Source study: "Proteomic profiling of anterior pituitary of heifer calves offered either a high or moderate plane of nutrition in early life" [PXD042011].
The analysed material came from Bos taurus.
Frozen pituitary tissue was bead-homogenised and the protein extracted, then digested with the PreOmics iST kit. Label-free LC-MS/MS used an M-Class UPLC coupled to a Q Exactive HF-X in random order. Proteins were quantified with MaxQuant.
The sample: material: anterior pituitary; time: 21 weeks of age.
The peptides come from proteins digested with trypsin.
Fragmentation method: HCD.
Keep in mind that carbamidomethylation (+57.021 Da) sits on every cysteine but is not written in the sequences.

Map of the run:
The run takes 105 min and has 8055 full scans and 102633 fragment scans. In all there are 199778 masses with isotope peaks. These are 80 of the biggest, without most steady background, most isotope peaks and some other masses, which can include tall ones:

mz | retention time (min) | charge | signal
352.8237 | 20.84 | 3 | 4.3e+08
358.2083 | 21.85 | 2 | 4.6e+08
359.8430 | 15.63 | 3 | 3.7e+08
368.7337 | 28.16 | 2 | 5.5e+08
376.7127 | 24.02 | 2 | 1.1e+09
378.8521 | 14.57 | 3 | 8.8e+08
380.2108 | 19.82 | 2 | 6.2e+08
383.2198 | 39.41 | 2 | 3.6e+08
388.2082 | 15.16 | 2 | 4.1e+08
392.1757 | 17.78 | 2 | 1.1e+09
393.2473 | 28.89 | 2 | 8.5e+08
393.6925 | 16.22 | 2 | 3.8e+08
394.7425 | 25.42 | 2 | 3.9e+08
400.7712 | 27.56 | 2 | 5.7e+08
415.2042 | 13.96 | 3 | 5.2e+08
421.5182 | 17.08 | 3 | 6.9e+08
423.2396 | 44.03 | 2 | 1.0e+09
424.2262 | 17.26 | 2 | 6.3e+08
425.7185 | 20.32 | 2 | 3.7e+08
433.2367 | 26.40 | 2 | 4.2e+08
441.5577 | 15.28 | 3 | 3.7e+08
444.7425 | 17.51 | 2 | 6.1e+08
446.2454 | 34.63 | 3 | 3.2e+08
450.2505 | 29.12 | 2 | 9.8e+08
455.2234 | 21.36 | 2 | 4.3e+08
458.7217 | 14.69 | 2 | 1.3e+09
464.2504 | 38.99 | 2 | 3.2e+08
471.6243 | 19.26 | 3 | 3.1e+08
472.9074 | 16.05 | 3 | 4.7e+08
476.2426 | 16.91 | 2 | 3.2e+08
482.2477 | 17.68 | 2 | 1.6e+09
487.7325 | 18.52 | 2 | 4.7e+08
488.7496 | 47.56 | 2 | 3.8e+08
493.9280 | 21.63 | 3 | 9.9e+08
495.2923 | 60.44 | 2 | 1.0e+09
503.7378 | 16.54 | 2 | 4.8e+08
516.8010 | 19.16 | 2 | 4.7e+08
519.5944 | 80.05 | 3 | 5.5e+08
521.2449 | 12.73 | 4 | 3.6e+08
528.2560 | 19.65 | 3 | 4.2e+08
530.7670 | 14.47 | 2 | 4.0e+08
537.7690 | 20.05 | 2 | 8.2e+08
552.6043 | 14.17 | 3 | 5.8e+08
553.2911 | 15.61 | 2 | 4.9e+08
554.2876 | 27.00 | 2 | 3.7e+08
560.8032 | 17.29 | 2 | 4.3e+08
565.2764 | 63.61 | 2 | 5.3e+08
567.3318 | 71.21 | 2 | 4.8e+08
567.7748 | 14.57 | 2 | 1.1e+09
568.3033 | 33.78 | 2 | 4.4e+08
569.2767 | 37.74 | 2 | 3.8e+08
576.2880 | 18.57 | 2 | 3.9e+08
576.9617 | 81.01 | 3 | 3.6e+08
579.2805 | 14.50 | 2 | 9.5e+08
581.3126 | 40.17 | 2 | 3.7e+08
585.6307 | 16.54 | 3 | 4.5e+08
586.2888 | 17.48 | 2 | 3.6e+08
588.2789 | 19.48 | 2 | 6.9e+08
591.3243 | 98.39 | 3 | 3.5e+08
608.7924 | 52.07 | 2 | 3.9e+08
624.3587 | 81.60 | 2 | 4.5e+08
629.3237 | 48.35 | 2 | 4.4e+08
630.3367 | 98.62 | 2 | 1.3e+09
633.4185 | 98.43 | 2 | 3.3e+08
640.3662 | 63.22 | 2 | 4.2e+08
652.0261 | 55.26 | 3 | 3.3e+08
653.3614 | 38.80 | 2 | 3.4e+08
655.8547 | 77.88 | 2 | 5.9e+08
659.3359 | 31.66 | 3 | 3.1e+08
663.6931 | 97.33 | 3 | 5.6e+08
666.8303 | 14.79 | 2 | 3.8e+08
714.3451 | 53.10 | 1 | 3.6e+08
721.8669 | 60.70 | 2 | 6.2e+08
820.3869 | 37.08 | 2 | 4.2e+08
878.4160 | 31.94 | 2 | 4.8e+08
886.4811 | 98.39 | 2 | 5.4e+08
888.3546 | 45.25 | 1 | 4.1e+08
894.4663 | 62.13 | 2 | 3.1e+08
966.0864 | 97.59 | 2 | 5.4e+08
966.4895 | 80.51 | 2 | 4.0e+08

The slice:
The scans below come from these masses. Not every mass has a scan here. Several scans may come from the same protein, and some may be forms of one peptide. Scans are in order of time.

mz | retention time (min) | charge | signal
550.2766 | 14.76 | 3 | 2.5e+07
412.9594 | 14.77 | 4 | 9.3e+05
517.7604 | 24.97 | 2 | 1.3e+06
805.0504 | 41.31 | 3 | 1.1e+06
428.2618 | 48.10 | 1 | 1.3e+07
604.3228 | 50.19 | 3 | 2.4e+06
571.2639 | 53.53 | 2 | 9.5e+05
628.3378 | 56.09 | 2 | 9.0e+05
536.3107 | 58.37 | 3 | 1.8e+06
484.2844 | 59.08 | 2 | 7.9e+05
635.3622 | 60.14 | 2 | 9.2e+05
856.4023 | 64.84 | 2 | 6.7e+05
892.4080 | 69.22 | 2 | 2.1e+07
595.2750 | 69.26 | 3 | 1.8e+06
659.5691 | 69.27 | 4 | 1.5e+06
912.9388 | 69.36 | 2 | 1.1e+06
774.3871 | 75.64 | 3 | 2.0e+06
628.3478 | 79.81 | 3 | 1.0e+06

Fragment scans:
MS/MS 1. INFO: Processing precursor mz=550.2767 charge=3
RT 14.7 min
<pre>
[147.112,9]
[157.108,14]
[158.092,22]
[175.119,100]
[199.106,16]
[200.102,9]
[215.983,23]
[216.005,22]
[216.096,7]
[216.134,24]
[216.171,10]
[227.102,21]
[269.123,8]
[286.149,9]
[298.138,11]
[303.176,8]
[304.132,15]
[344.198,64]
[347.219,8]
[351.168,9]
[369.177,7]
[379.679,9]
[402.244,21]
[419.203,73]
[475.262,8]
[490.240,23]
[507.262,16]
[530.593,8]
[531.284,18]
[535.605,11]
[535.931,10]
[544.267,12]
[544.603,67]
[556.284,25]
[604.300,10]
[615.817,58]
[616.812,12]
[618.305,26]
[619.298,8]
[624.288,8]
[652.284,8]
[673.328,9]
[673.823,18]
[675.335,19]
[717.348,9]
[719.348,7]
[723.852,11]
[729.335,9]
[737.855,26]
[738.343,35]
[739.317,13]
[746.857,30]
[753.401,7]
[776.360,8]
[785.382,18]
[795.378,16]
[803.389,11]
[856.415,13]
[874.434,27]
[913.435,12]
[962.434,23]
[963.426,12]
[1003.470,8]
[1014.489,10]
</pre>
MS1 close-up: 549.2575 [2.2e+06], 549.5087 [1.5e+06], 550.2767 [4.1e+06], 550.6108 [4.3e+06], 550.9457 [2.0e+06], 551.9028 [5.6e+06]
Interpretation: RFDAQTGADREVQR
Estimated confidence: 0.99
Protein: 26S proteasome regulatory subunit 6B (PSMC4, Q3T030)
Assigned peaks: 157.108 y1-H2O, 158.092 y1-NH3, 175.119 y1, 200.102 int(AQ), 286.149 y2-NH3, 303.176 y2, 344.198 y5++, 351.168 b6-H2O++, 379.679 b7-H2O++, 402.244 y3, 419.203 b3, 490.240 b4, 507.262 y9-H2O++, 531.284 y4, 544.267 parent-H2O+++, 544.603 parent-NH3+++, 615.817 y11++, 618.305 b5, 624.288 b11++, 673.328 y12++, 673.823 b12++, 719.348 b6, 729.335 b13-NH3++, 737.855 b13++, 738.343 y13-NH3++, 746.857 y13++, 776.360 b7, 785.382 y6-NH3, 856.415 y7-NH3, 913.435 y8-NH3, 962.434 b9, 1014.489 y9-NH3

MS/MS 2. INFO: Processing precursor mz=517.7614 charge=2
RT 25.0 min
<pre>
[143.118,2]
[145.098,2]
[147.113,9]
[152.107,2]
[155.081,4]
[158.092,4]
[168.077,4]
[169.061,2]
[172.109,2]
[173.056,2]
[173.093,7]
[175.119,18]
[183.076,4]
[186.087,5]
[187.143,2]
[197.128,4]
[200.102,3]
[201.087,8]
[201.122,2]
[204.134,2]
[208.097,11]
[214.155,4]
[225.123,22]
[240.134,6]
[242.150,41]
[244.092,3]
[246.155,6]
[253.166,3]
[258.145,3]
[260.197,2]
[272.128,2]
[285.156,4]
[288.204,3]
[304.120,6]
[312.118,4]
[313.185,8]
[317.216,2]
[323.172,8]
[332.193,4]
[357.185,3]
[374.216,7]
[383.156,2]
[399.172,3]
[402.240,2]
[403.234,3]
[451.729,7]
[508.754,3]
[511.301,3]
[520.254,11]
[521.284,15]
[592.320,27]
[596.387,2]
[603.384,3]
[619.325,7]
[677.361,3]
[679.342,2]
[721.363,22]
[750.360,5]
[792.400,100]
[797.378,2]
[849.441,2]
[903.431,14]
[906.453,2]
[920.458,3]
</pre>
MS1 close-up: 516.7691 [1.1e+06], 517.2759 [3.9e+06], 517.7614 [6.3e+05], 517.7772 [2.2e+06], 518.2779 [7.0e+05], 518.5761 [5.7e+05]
Interpretation: NAVEMMIAR
Estimated confidence: 0.90
Protein: Tripartite motif containing 37 (TRIM37, E1BGD4)
Assigned peaks: 158.092 a2, 168.077 b2-H2O, 169.061 b2-NH3, 175.119 y1, 186.087 b2, 246.155 y2, 285.156 b3, 451.729 y8-H2O++, 508.754 parent-H2O++, 750.360 y6, 849.441 y7, 903.431 y8-NH3, 920.458 y8
Apparently also in the isolation window: LQAEAFQAR/2 at m/z 517.28, with 242.150 b2, 313.185 b3, 374.216 y3, 521.284 y4, 592.320 y5, 721.363 y6, 792.400 y7

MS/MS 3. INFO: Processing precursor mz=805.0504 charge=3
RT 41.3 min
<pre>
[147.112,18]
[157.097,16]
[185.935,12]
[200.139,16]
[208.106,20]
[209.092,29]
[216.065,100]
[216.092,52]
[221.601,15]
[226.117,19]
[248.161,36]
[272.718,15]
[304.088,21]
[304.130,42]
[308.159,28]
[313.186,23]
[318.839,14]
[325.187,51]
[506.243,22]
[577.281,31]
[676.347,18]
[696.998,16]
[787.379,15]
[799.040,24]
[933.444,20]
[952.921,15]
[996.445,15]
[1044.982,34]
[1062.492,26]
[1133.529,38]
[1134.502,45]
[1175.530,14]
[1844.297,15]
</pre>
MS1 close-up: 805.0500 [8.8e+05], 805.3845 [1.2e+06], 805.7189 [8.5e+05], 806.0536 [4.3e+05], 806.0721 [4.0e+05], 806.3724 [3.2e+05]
Interpretation: QPVPSQEDEAAKAEEQVAEETK
Estimated confidence: 0.99
Protein: Gamma-synuclein (SNCG, Q9NZ50)
Assigned peaks: 147.112 y1, 200.139 int(AK), 208.106 b2-H2O, 209.092 b2-NH3, 226.117 b2, 248.161 y2, 308.159 b3-NH3, 325.187 b3, 506.243 y4, 577.281 y5, 676.347 y6, 787.379 y7-NH3, 799.040 parent-H2O+++, 933.444 y8, 996.445 y18++, 1044.982 y19++, 1062.492 y9, 1133.529 y10, 1134.502 b11-H2O

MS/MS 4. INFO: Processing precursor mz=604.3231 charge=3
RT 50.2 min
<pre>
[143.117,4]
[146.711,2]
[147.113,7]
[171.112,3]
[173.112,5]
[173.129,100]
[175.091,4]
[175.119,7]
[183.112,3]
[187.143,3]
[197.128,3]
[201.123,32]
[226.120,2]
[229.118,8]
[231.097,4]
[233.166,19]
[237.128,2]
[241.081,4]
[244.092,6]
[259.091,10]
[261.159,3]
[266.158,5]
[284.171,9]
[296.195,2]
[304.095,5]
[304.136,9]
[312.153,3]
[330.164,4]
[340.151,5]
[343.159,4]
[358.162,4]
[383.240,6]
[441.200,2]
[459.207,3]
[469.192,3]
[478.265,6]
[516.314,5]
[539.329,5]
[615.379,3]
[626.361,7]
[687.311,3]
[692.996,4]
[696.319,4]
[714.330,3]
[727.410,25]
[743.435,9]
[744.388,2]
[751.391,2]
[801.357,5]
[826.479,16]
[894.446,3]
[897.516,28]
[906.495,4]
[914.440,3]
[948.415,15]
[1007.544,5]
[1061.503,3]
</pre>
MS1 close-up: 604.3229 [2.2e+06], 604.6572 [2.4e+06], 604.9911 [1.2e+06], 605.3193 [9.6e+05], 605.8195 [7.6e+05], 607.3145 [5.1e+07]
Interpretation: TVEEVENIAVTSGVVHK
Estimated confidence: 0.99
Protein: Gamma-synuclein (SNCG, Q9NZ50)
Assigned peaks: 143.117 int(AV-CO), 147.113 y1, 171.112 int(AV), 173.129 a2, 183.112 b2-H2O, 201.123 b2, 229.118 int(VE), 231.097 int(EE-CO), 241.081 int(EE-H2O), 244.092 int(EN), 259.091 int(EE), 284.171 y2, 312.153 b3-H2O, 330.164 b3, 340.151 int(VEE-H2O), 343.159 int(VEN), 358.162 int(VEE), 383.240 y3, 441.200 b4-H2O, 459.207 b4, 539.329 y5, 626.361 y6, 687.311 b6, 727.410 y7, 801.357 b7, 826.479 y8, 897.516 y9, 914.440 b8
Apparently also in the isolation window: MATYQVVELR/2 at m/z 605.32, with 175.119 y1, 516.314 y4, 615.379 y5, 743.435 y6, 1007.544 y8

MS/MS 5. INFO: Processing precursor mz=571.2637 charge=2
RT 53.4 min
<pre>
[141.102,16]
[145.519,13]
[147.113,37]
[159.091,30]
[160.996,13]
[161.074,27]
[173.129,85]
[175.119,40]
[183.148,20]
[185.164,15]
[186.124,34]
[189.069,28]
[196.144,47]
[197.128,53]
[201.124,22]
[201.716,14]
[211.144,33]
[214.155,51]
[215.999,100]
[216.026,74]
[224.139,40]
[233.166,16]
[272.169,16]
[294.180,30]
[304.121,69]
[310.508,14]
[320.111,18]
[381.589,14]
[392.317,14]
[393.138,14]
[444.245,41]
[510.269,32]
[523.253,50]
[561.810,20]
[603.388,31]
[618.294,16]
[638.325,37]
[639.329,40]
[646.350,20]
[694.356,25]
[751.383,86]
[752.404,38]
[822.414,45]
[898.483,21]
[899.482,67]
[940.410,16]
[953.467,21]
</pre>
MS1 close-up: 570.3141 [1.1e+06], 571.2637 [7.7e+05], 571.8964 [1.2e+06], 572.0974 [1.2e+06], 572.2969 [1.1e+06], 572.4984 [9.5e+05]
Interpretation: GMMAGPMATFK
Estimated confidence: 0.99
Protein: Cytokine-like nuclear factor N-PAC (GLYR1, A4FUF0)
Assigned peaks: 147.113 y1, 161.074 a2, 189.069 b2, 294.180 y2, 320.111 b3, 694.356 y6, 751.383 y7, 822.414 y8, 953.467 y9

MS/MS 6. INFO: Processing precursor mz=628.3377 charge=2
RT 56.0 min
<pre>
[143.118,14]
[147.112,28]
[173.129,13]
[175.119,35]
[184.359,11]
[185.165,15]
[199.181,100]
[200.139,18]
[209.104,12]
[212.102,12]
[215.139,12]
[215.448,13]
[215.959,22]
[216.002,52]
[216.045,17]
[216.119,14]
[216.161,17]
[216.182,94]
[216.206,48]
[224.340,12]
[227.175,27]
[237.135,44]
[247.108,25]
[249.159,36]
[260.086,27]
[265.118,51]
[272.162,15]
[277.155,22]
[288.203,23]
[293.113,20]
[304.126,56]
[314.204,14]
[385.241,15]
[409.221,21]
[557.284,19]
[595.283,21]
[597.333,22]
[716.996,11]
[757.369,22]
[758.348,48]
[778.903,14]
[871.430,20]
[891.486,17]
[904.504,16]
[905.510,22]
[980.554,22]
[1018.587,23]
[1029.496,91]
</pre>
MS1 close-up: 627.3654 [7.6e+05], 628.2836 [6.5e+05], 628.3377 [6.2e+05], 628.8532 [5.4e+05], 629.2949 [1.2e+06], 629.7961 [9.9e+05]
Interpretation: LISAIYADYAR
Estimated confidence: 0.99
Protein: WD repeat-containing protein 11 (WDR11, A6QLS8)
Assigned peaks: 175.119 y1, 199.181 a2, 227.175 b2, 272.162 int(ISA), 314.204 b3, 385.241 b4, 409.221 y3, 595.283 y5, 758.348 y6, 871.430 y7, 1029.496 y9

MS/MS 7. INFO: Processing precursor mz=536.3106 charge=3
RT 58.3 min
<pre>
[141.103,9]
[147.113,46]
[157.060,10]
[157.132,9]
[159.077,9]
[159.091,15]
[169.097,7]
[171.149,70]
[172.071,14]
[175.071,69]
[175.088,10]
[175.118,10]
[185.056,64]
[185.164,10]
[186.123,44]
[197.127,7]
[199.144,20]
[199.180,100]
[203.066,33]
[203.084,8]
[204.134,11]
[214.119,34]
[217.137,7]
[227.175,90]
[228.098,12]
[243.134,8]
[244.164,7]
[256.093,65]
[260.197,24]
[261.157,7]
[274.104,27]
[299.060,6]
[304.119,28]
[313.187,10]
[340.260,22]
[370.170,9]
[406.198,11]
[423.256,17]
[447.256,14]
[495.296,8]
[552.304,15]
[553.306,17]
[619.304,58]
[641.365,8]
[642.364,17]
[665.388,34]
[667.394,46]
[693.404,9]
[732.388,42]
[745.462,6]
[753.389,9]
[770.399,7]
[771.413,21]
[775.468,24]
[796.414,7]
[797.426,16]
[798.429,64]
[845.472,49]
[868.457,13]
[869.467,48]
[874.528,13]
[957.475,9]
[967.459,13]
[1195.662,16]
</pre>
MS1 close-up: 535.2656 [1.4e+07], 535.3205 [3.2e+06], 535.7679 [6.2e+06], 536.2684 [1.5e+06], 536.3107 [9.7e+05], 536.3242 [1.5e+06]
Interpretation: VVNVSSFVSVNSLKK
Estimated confidence: 0.90
Protein: Carbonyl reductase [NADPH] 1 (CBR1, Q3SZD7)
Assigned peaks: 147.113 y1, 171.149 a2, 199.144 b2, 313.187 b3, 775.468 y7, 874.528 y8, 1195.662 y11
Apparently also in the isolation window: DSAMLEYLK/2 at m/z 535.27, with 203.066 b2, 260.197 y2, 274.104 b3, 423.256 y3, 552.304 y4, 665.388 y5

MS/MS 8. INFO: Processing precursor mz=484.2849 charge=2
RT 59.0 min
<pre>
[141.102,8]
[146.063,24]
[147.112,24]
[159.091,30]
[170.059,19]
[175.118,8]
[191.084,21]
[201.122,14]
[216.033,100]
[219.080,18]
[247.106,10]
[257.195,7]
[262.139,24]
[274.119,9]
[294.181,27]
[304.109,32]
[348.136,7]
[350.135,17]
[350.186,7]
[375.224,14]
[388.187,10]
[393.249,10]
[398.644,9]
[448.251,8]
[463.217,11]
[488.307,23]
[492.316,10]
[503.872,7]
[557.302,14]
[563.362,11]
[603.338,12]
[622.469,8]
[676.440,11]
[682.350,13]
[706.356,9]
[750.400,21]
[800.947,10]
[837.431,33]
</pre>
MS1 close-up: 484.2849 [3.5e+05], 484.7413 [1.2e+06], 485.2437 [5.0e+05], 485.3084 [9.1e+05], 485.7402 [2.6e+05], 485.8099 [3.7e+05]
Interpretation: QYLAVVFK
Estimated confidence: 0.99
Protein: WD repeat-containing protein 11 (WDR11, A6QLS8)
Assigned peaks: 147.112 y1, 274.119 b2-H2O, 294.181 y2, 388.187 b3-NH3, 393.249 y3, 492.316 y4, 557.302 b5-H2O, 563.362 y5, 676.440 y6
Apparently also in the isolation window: MSFDIIDK/2 at m/z 484.74, with 219.080 b2, 262.139 y2, 375.224 y3, 488.307 y4, 603.338 y5, 750.400 y6, 837.431 y7

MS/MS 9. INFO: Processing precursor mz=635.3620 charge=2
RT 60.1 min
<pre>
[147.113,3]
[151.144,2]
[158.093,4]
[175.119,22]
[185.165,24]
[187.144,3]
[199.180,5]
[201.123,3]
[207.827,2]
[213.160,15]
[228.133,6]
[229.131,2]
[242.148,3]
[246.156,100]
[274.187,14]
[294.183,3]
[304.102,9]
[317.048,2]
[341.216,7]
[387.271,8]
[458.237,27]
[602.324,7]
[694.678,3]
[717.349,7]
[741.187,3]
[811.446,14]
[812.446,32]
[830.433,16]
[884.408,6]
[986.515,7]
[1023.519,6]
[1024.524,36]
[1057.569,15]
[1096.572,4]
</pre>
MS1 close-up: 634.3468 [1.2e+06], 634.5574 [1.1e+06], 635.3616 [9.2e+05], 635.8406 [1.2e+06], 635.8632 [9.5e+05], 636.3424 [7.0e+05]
Interpretation: VLAGVLDNVDVR
Estimated confidence: 0.99
Protein: Carbohydrate sulfotransferase (CHST14, A3KMX1)
Assigned peaks: 158.093 y1-NH3, 175.119 y1, 185.165 a2, 213.160 b2, 228.133 int(AGV), 242.148 int(LAG), 274.187 y2, 341.216 b4, 602.324 y5, 717.349 y6, 830.433 y7, 986.515 y9, 1057.569 y10

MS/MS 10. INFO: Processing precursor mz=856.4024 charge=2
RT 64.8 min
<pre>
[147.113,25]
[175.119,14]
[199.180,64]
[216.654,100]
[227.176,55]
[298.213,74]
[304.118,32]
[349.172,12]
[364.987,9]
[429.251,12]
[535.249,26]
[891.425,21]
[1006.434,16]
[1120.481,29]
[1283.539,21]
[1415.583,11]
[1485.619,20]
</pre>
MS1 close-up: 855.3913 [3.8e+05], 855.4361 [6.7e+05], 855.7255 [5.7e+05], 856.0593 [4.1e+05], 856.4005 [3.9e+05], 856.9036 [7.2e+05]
Interpretation: LIAMYNDGAEVWDSK
Estimated confidence: 0.99
Protein: WD repeat-containing protein 11 (WDR11, A6QLS8)
Assigned peaks: 147.113 y1, 199.180 a2, 227.176 b2, 298.213 b3, 349.172 y3, 429.251 b4, 535.249 y4, 891.425 y8, 1006.434 y9, 1120.481 y10, 1283.539 y11, 1485.619 y13

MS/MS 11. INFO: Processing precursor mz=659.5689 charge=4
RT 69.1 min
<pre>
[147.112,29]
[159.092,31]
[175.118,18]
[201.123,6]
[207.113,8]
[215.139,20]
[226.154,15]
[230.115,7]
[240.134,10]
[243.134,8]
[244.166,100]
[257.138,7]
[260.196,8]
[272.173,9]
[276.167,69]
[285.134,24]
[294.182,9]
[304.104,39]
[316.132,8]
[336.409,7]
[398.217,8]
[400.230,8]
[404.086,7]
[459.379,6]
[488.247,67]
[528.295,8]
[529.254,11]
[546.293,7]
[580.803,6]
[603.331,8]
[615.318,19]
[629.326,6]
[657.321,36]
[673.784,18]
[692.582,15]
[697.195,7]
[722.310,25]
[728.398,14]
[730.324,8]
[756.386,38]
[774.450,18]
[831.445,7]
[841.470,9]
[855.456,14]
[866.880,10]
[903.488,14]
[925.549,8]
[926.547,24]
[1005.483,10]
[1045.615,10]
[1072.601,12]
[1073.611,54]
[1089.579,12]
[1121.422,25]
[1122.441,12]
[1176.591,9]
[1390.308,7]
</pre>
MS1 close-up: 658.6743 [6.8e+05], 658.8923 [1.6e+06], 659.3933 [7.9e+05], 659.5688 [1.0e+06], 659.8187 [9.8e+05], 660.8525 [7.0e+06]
Interpretation: SRFTDDDRTDHLSWEWNLTIK
Estimated confidence: 0.90
Protein: Rho GDP-dissociation inhibitor 1 (ARHGDIA, P19803)
Assigned peaks: 147.112 y1, 159.092 immonium W, 260.196 y2, 673.784 b11++, 722.310 b6, 730.324 b12++, 774.450 y6, 866.880 b14++, 903.488 y7, 1089.579 y8, 1176.591 y9

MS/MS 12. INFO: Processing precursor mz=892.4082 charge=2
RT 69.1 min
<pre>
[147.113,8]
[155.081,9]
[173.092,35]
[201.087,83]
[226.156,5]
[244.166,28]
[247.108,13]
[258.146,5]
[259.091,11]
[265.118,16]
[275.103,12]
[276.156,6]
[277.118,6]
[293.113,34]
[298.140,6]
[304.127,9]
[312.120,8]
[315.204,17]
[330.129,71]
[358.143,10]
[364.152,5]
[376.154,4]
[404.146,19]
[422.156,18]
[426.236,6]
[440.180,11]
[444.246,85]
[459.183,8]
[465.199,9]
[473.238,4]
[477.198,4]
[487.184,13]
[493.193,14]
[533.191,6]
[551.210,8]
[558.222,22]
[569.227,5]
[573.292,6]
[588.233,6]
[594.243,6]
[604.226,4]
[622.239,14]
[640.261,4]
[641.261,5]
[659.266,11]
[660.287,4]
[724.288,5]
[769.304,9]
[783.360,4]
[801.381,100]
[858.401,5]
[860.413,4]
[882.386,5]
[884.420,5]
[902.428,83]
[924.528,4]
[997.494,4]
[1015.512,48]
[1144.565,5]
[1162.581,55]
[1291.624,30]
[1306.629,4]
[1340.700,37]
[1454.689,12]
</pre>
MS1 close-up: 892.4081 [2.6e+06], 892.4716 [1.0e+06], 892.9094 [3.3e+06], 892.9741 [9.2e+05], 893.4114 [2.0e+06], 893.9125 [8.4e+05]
Interpretation: AEEYEFLTPMEEAPK
Estimated confidence: 0.99
Protein: Rho GDP-dissociation inhibitor 1 (ARHGDIA, P19803)
Assigned peaks: 147.113 y1, 173.092 a2, 201.087 b2, 226.156 y2-H2O, 244.166 y2, 259.091 int(EE), 265.118 int(EY-CO), 275.103 int(EY-H2O), 277.118 int(EF), 293.113 int(EY), 298.140 int(EAP), 312.120 b3-H2O, 315.204 y3, 330.129 b3, 358.143 int(PME), 404.146 int(EEY-H2O), 422.156 int(EEY), 426.236 y4-H2O, 440.180 int(YEF), 444.246 y4, 465.199 a4, 487.184 int(PMEE), 493.193 b4, 558.222 int(PMEEA), 569.227 int(EYEF), 573.292 y5, 594.243 a5, 604.226 b5-H2O, 622.239 b5, 769.304 b6, 801.381 y7, 882.386 b7, 884.420 y8-H2O, 902.428 y8, 997.494 y9-H2O, 1015.512 y9, 1144.565 y10-H2O, 1162.581 y10, 1291.624 y11, 1454.689 y12

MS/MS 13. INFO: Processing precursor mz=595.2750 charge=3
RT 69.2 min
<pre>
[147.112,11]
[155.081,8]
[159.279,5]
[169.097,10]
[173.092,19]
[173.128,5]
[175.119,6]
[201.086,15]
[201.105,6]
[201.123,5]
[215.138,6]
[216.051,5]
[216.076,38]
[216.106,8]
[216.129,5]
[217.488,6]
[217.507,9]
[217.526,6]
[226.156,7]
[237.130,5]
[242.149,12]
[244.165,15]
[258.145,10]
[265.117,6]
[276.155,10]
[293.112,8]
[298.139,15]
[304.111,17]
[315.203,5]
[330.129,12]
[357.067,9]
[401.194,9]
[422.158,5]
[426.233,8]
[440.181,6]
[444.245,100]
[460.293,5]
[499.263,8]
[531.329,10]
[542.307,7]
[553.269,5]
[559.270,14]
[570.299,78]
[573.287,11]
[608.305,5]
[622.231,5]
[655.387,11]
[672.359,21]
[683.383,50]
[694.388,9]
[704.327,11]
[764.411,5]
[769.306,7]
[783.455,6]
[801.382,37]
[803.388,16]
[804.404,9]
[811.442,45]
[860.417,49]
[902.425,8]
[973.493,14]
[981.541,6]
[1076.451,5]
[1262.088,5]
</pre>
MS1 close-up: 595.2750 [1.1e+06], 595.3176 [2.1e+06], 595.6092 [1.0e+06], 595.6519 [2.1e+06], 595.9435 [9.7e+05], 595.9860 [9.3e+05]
The same neutral mass as scan 12, at another charge and at about the same time. The peaks in common include scan 12's b6, y1, y2, y3, y4, y5, y7 and y8.
Interpretation: AEEYEFLTPMEEAPK
Estimated confidence: 0.99
Protein: Rho GDP-dissociation inhibitor 1 (ARHGDIA, P19803)
Assigned peaks: 147.112 y1, 173.092 a2, 201.086 b2, 226.156 y2-H2O, 244.165 y2, 298.139 int(EAP), 315.203 y3, 330.129 b3, 401.194 y7++, 422.158 int(EEY), 426.233 y4-H2O, 440.181 int(YEF), 444.245 y4, 553.269 int(YEFL), 573.287 y5, 622.231 b5, 704.327 y6, 769.306 b6, 801.382 y7, 902.425 y8

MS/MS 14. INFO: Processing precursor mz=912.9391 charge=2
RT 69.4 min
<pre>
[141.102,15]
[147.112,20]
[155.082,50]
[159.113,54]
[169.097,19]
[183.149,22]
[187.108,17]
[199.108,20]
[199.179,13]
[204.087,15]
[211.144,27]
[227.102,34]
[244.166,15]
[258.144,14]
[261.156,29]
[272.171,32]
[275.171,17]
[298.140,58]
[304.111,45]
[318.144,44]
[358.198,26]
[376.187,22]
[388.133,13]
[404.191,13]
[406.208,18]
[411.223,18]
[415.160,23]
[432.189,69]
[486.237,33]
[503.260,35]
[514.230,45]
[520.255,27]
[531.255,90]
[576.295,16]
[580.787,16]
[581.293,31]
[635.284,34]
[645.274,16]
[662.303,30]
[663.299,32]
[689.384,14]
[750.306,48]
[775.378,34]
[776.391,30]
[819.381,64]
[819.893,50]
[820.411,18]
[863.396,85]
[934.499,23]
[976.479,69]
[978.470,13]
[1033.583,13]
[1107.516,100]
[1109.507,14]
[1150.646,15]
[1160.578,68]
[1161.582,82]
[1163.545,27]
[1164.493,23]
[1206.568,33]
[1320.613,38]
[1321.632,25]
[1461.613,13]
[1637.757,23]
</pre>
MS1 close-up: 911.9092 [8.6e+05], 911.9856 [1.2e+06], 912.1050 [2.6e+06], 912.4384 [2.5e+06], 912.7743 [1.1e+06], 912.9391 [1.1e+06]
Interpretation: unknown

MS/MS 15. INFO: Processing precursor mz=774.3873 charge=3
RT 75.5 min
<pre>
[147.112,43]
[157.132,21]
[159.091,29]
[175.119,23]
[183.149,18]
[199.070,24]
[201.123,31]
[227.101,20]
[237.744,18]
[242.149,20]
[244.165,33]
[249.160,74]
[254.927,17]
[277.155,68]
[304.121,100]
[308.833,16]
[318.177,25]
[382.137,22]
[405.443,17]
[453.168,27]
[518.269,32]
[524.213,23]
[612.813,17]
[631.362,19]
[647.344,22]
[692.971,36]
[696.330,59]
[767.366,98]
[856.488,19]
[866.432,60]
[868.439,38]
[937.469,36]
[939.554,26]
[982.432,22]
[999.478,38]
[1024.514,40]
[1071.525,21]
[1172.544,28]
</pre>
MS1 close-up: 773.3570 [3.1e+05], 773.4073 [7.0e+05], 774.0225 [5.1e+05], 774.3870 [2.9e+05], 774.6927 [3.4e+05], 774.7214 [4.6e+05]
Interpretation: LPDLSLDNMIGQSAVAGEEHPK
Estimated confidence: 0.90
Protein: WD repeat-containing protein 11 (WDR11, A6QLS8)
Assigned peaks: 147.112 y1, 183.149 a2, 242.149 int(AVA), 244.165 y2, 453.168 int(GEEH), 696.330 y6, 767.366 y7, 866.432 y8, 868.439 b8, 937.469 y9, 999.478 b9

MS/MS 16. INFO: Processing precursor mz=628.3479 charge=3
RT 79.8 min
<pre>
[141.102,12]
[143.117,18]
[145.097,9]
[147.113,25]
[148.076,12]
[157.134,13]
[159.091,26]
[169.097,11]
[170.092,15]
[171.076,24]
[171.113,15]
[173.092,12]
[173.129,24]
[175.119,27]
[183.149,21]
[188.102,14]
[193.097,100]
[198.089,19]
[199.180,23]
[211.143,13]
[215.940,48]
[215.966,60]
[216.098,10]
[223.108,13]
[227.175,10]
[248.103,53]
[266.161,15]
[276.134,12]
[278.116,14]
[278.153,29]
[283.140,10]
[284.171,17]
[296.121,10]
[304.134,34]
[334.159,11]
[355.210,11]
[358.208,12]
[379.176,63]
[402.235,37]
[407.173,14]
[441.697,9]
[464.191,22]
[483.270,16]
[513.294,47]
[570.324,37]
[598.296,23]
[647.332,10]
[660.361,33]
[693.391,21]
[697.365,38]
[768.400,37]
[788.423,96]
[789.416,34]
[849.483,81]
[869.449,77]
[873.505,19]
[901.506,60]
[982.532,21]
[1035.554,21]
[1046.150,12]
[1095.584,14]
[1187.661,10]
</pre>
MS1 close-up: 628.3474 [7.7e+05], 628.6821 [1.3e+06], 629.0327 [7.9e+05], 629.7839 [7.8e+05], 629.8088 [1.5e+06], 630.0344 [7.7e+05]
Interpretation: RWVAFQILTAVDQAHK
Estimated confidence: 0.99
Protein: Phosphoinositide 3-kinase regulatory subunit 4 (PIK3R4, A6QLW1)
Assigned peaks: 147.113 y1, 159.091 immonium W, 266.161 y2-H2O, 284.171 y2, 355.210 y3, 483.270 y4, 513.294 b4, 598.296 y5, 660.361 b5, 697.365 y6, 768.400 y7, 788.423 b6, 869.449 y8, 873.505 a7, 901.506 b7, 982.532 y9

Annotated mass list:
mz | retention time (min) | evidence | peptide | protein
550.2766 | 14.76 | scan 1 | RFDAQTGADREVQR | PSMC4
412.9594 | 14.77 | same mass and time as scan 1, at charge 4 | RFDAQTGADREVQR | PSMC4
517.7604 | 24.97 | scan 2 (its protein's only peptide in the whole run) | NAVEMMIAR | TRIM37 (rests on one peptide)
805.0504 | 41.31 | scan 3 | QPVPSQEDEAAKAEEQVAEETK | SNCG
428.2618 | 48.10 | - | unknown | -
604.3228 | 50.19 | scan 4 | TVEEVENIAVTSGVVHK | SNCG
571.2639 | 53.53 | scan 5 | GMMAGPMATFK | GLYR1
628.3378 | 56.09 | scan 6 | LISAIYADYAR | WDR11
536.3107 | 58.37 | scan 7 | VVNVSSFVSVNSLKK | CBR1
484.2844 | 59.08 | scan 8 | QYLAVVFK | WDR11
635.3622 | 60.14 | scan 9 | VLAGVLDNVDVR | CHST14
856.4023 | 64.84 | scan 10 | LIAMYNDGAEVWDSK | WDR11
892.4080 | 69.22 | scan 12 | AEEYEFLTPMEEAPK | ARHGDIA
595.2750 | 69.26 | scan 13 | AEEYEFLTPMEEAPK | ARHGDIA
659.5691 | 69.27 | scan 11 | SRFTDDDRTDHLSWEWNLTIK | ARHGDIA
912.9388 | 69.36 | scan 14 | unknown | -
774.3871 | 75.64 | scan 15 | LPDLSLDNMIGQSAVAGEEHPK | WDR11
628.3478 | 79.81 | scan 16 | RWVAFQILTAVDQAHK | PIK3R4

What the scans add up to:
- Scans 3 and 4: 2 peptides of Gamma-synuclein (SNCG, Q9NZ50). These scans cover residues 81-97 and 102-123 of its 127 residues.
- Scans 6, 8, 10 and 15: 4 peptides of WD repeat-containing protein 11 (WDR11, A6QLS8). These scans cover residues 421-442, 580-587, 765-779 and 1174-1184 of its 1222 residues.
- Scans 11, 12 and 13: 2 peptides of Rho GDP-dissociation inhibitor 1 (ARHGDIA, P19803). These scans cover residues 153-167 and 179-199 of its 204 residues.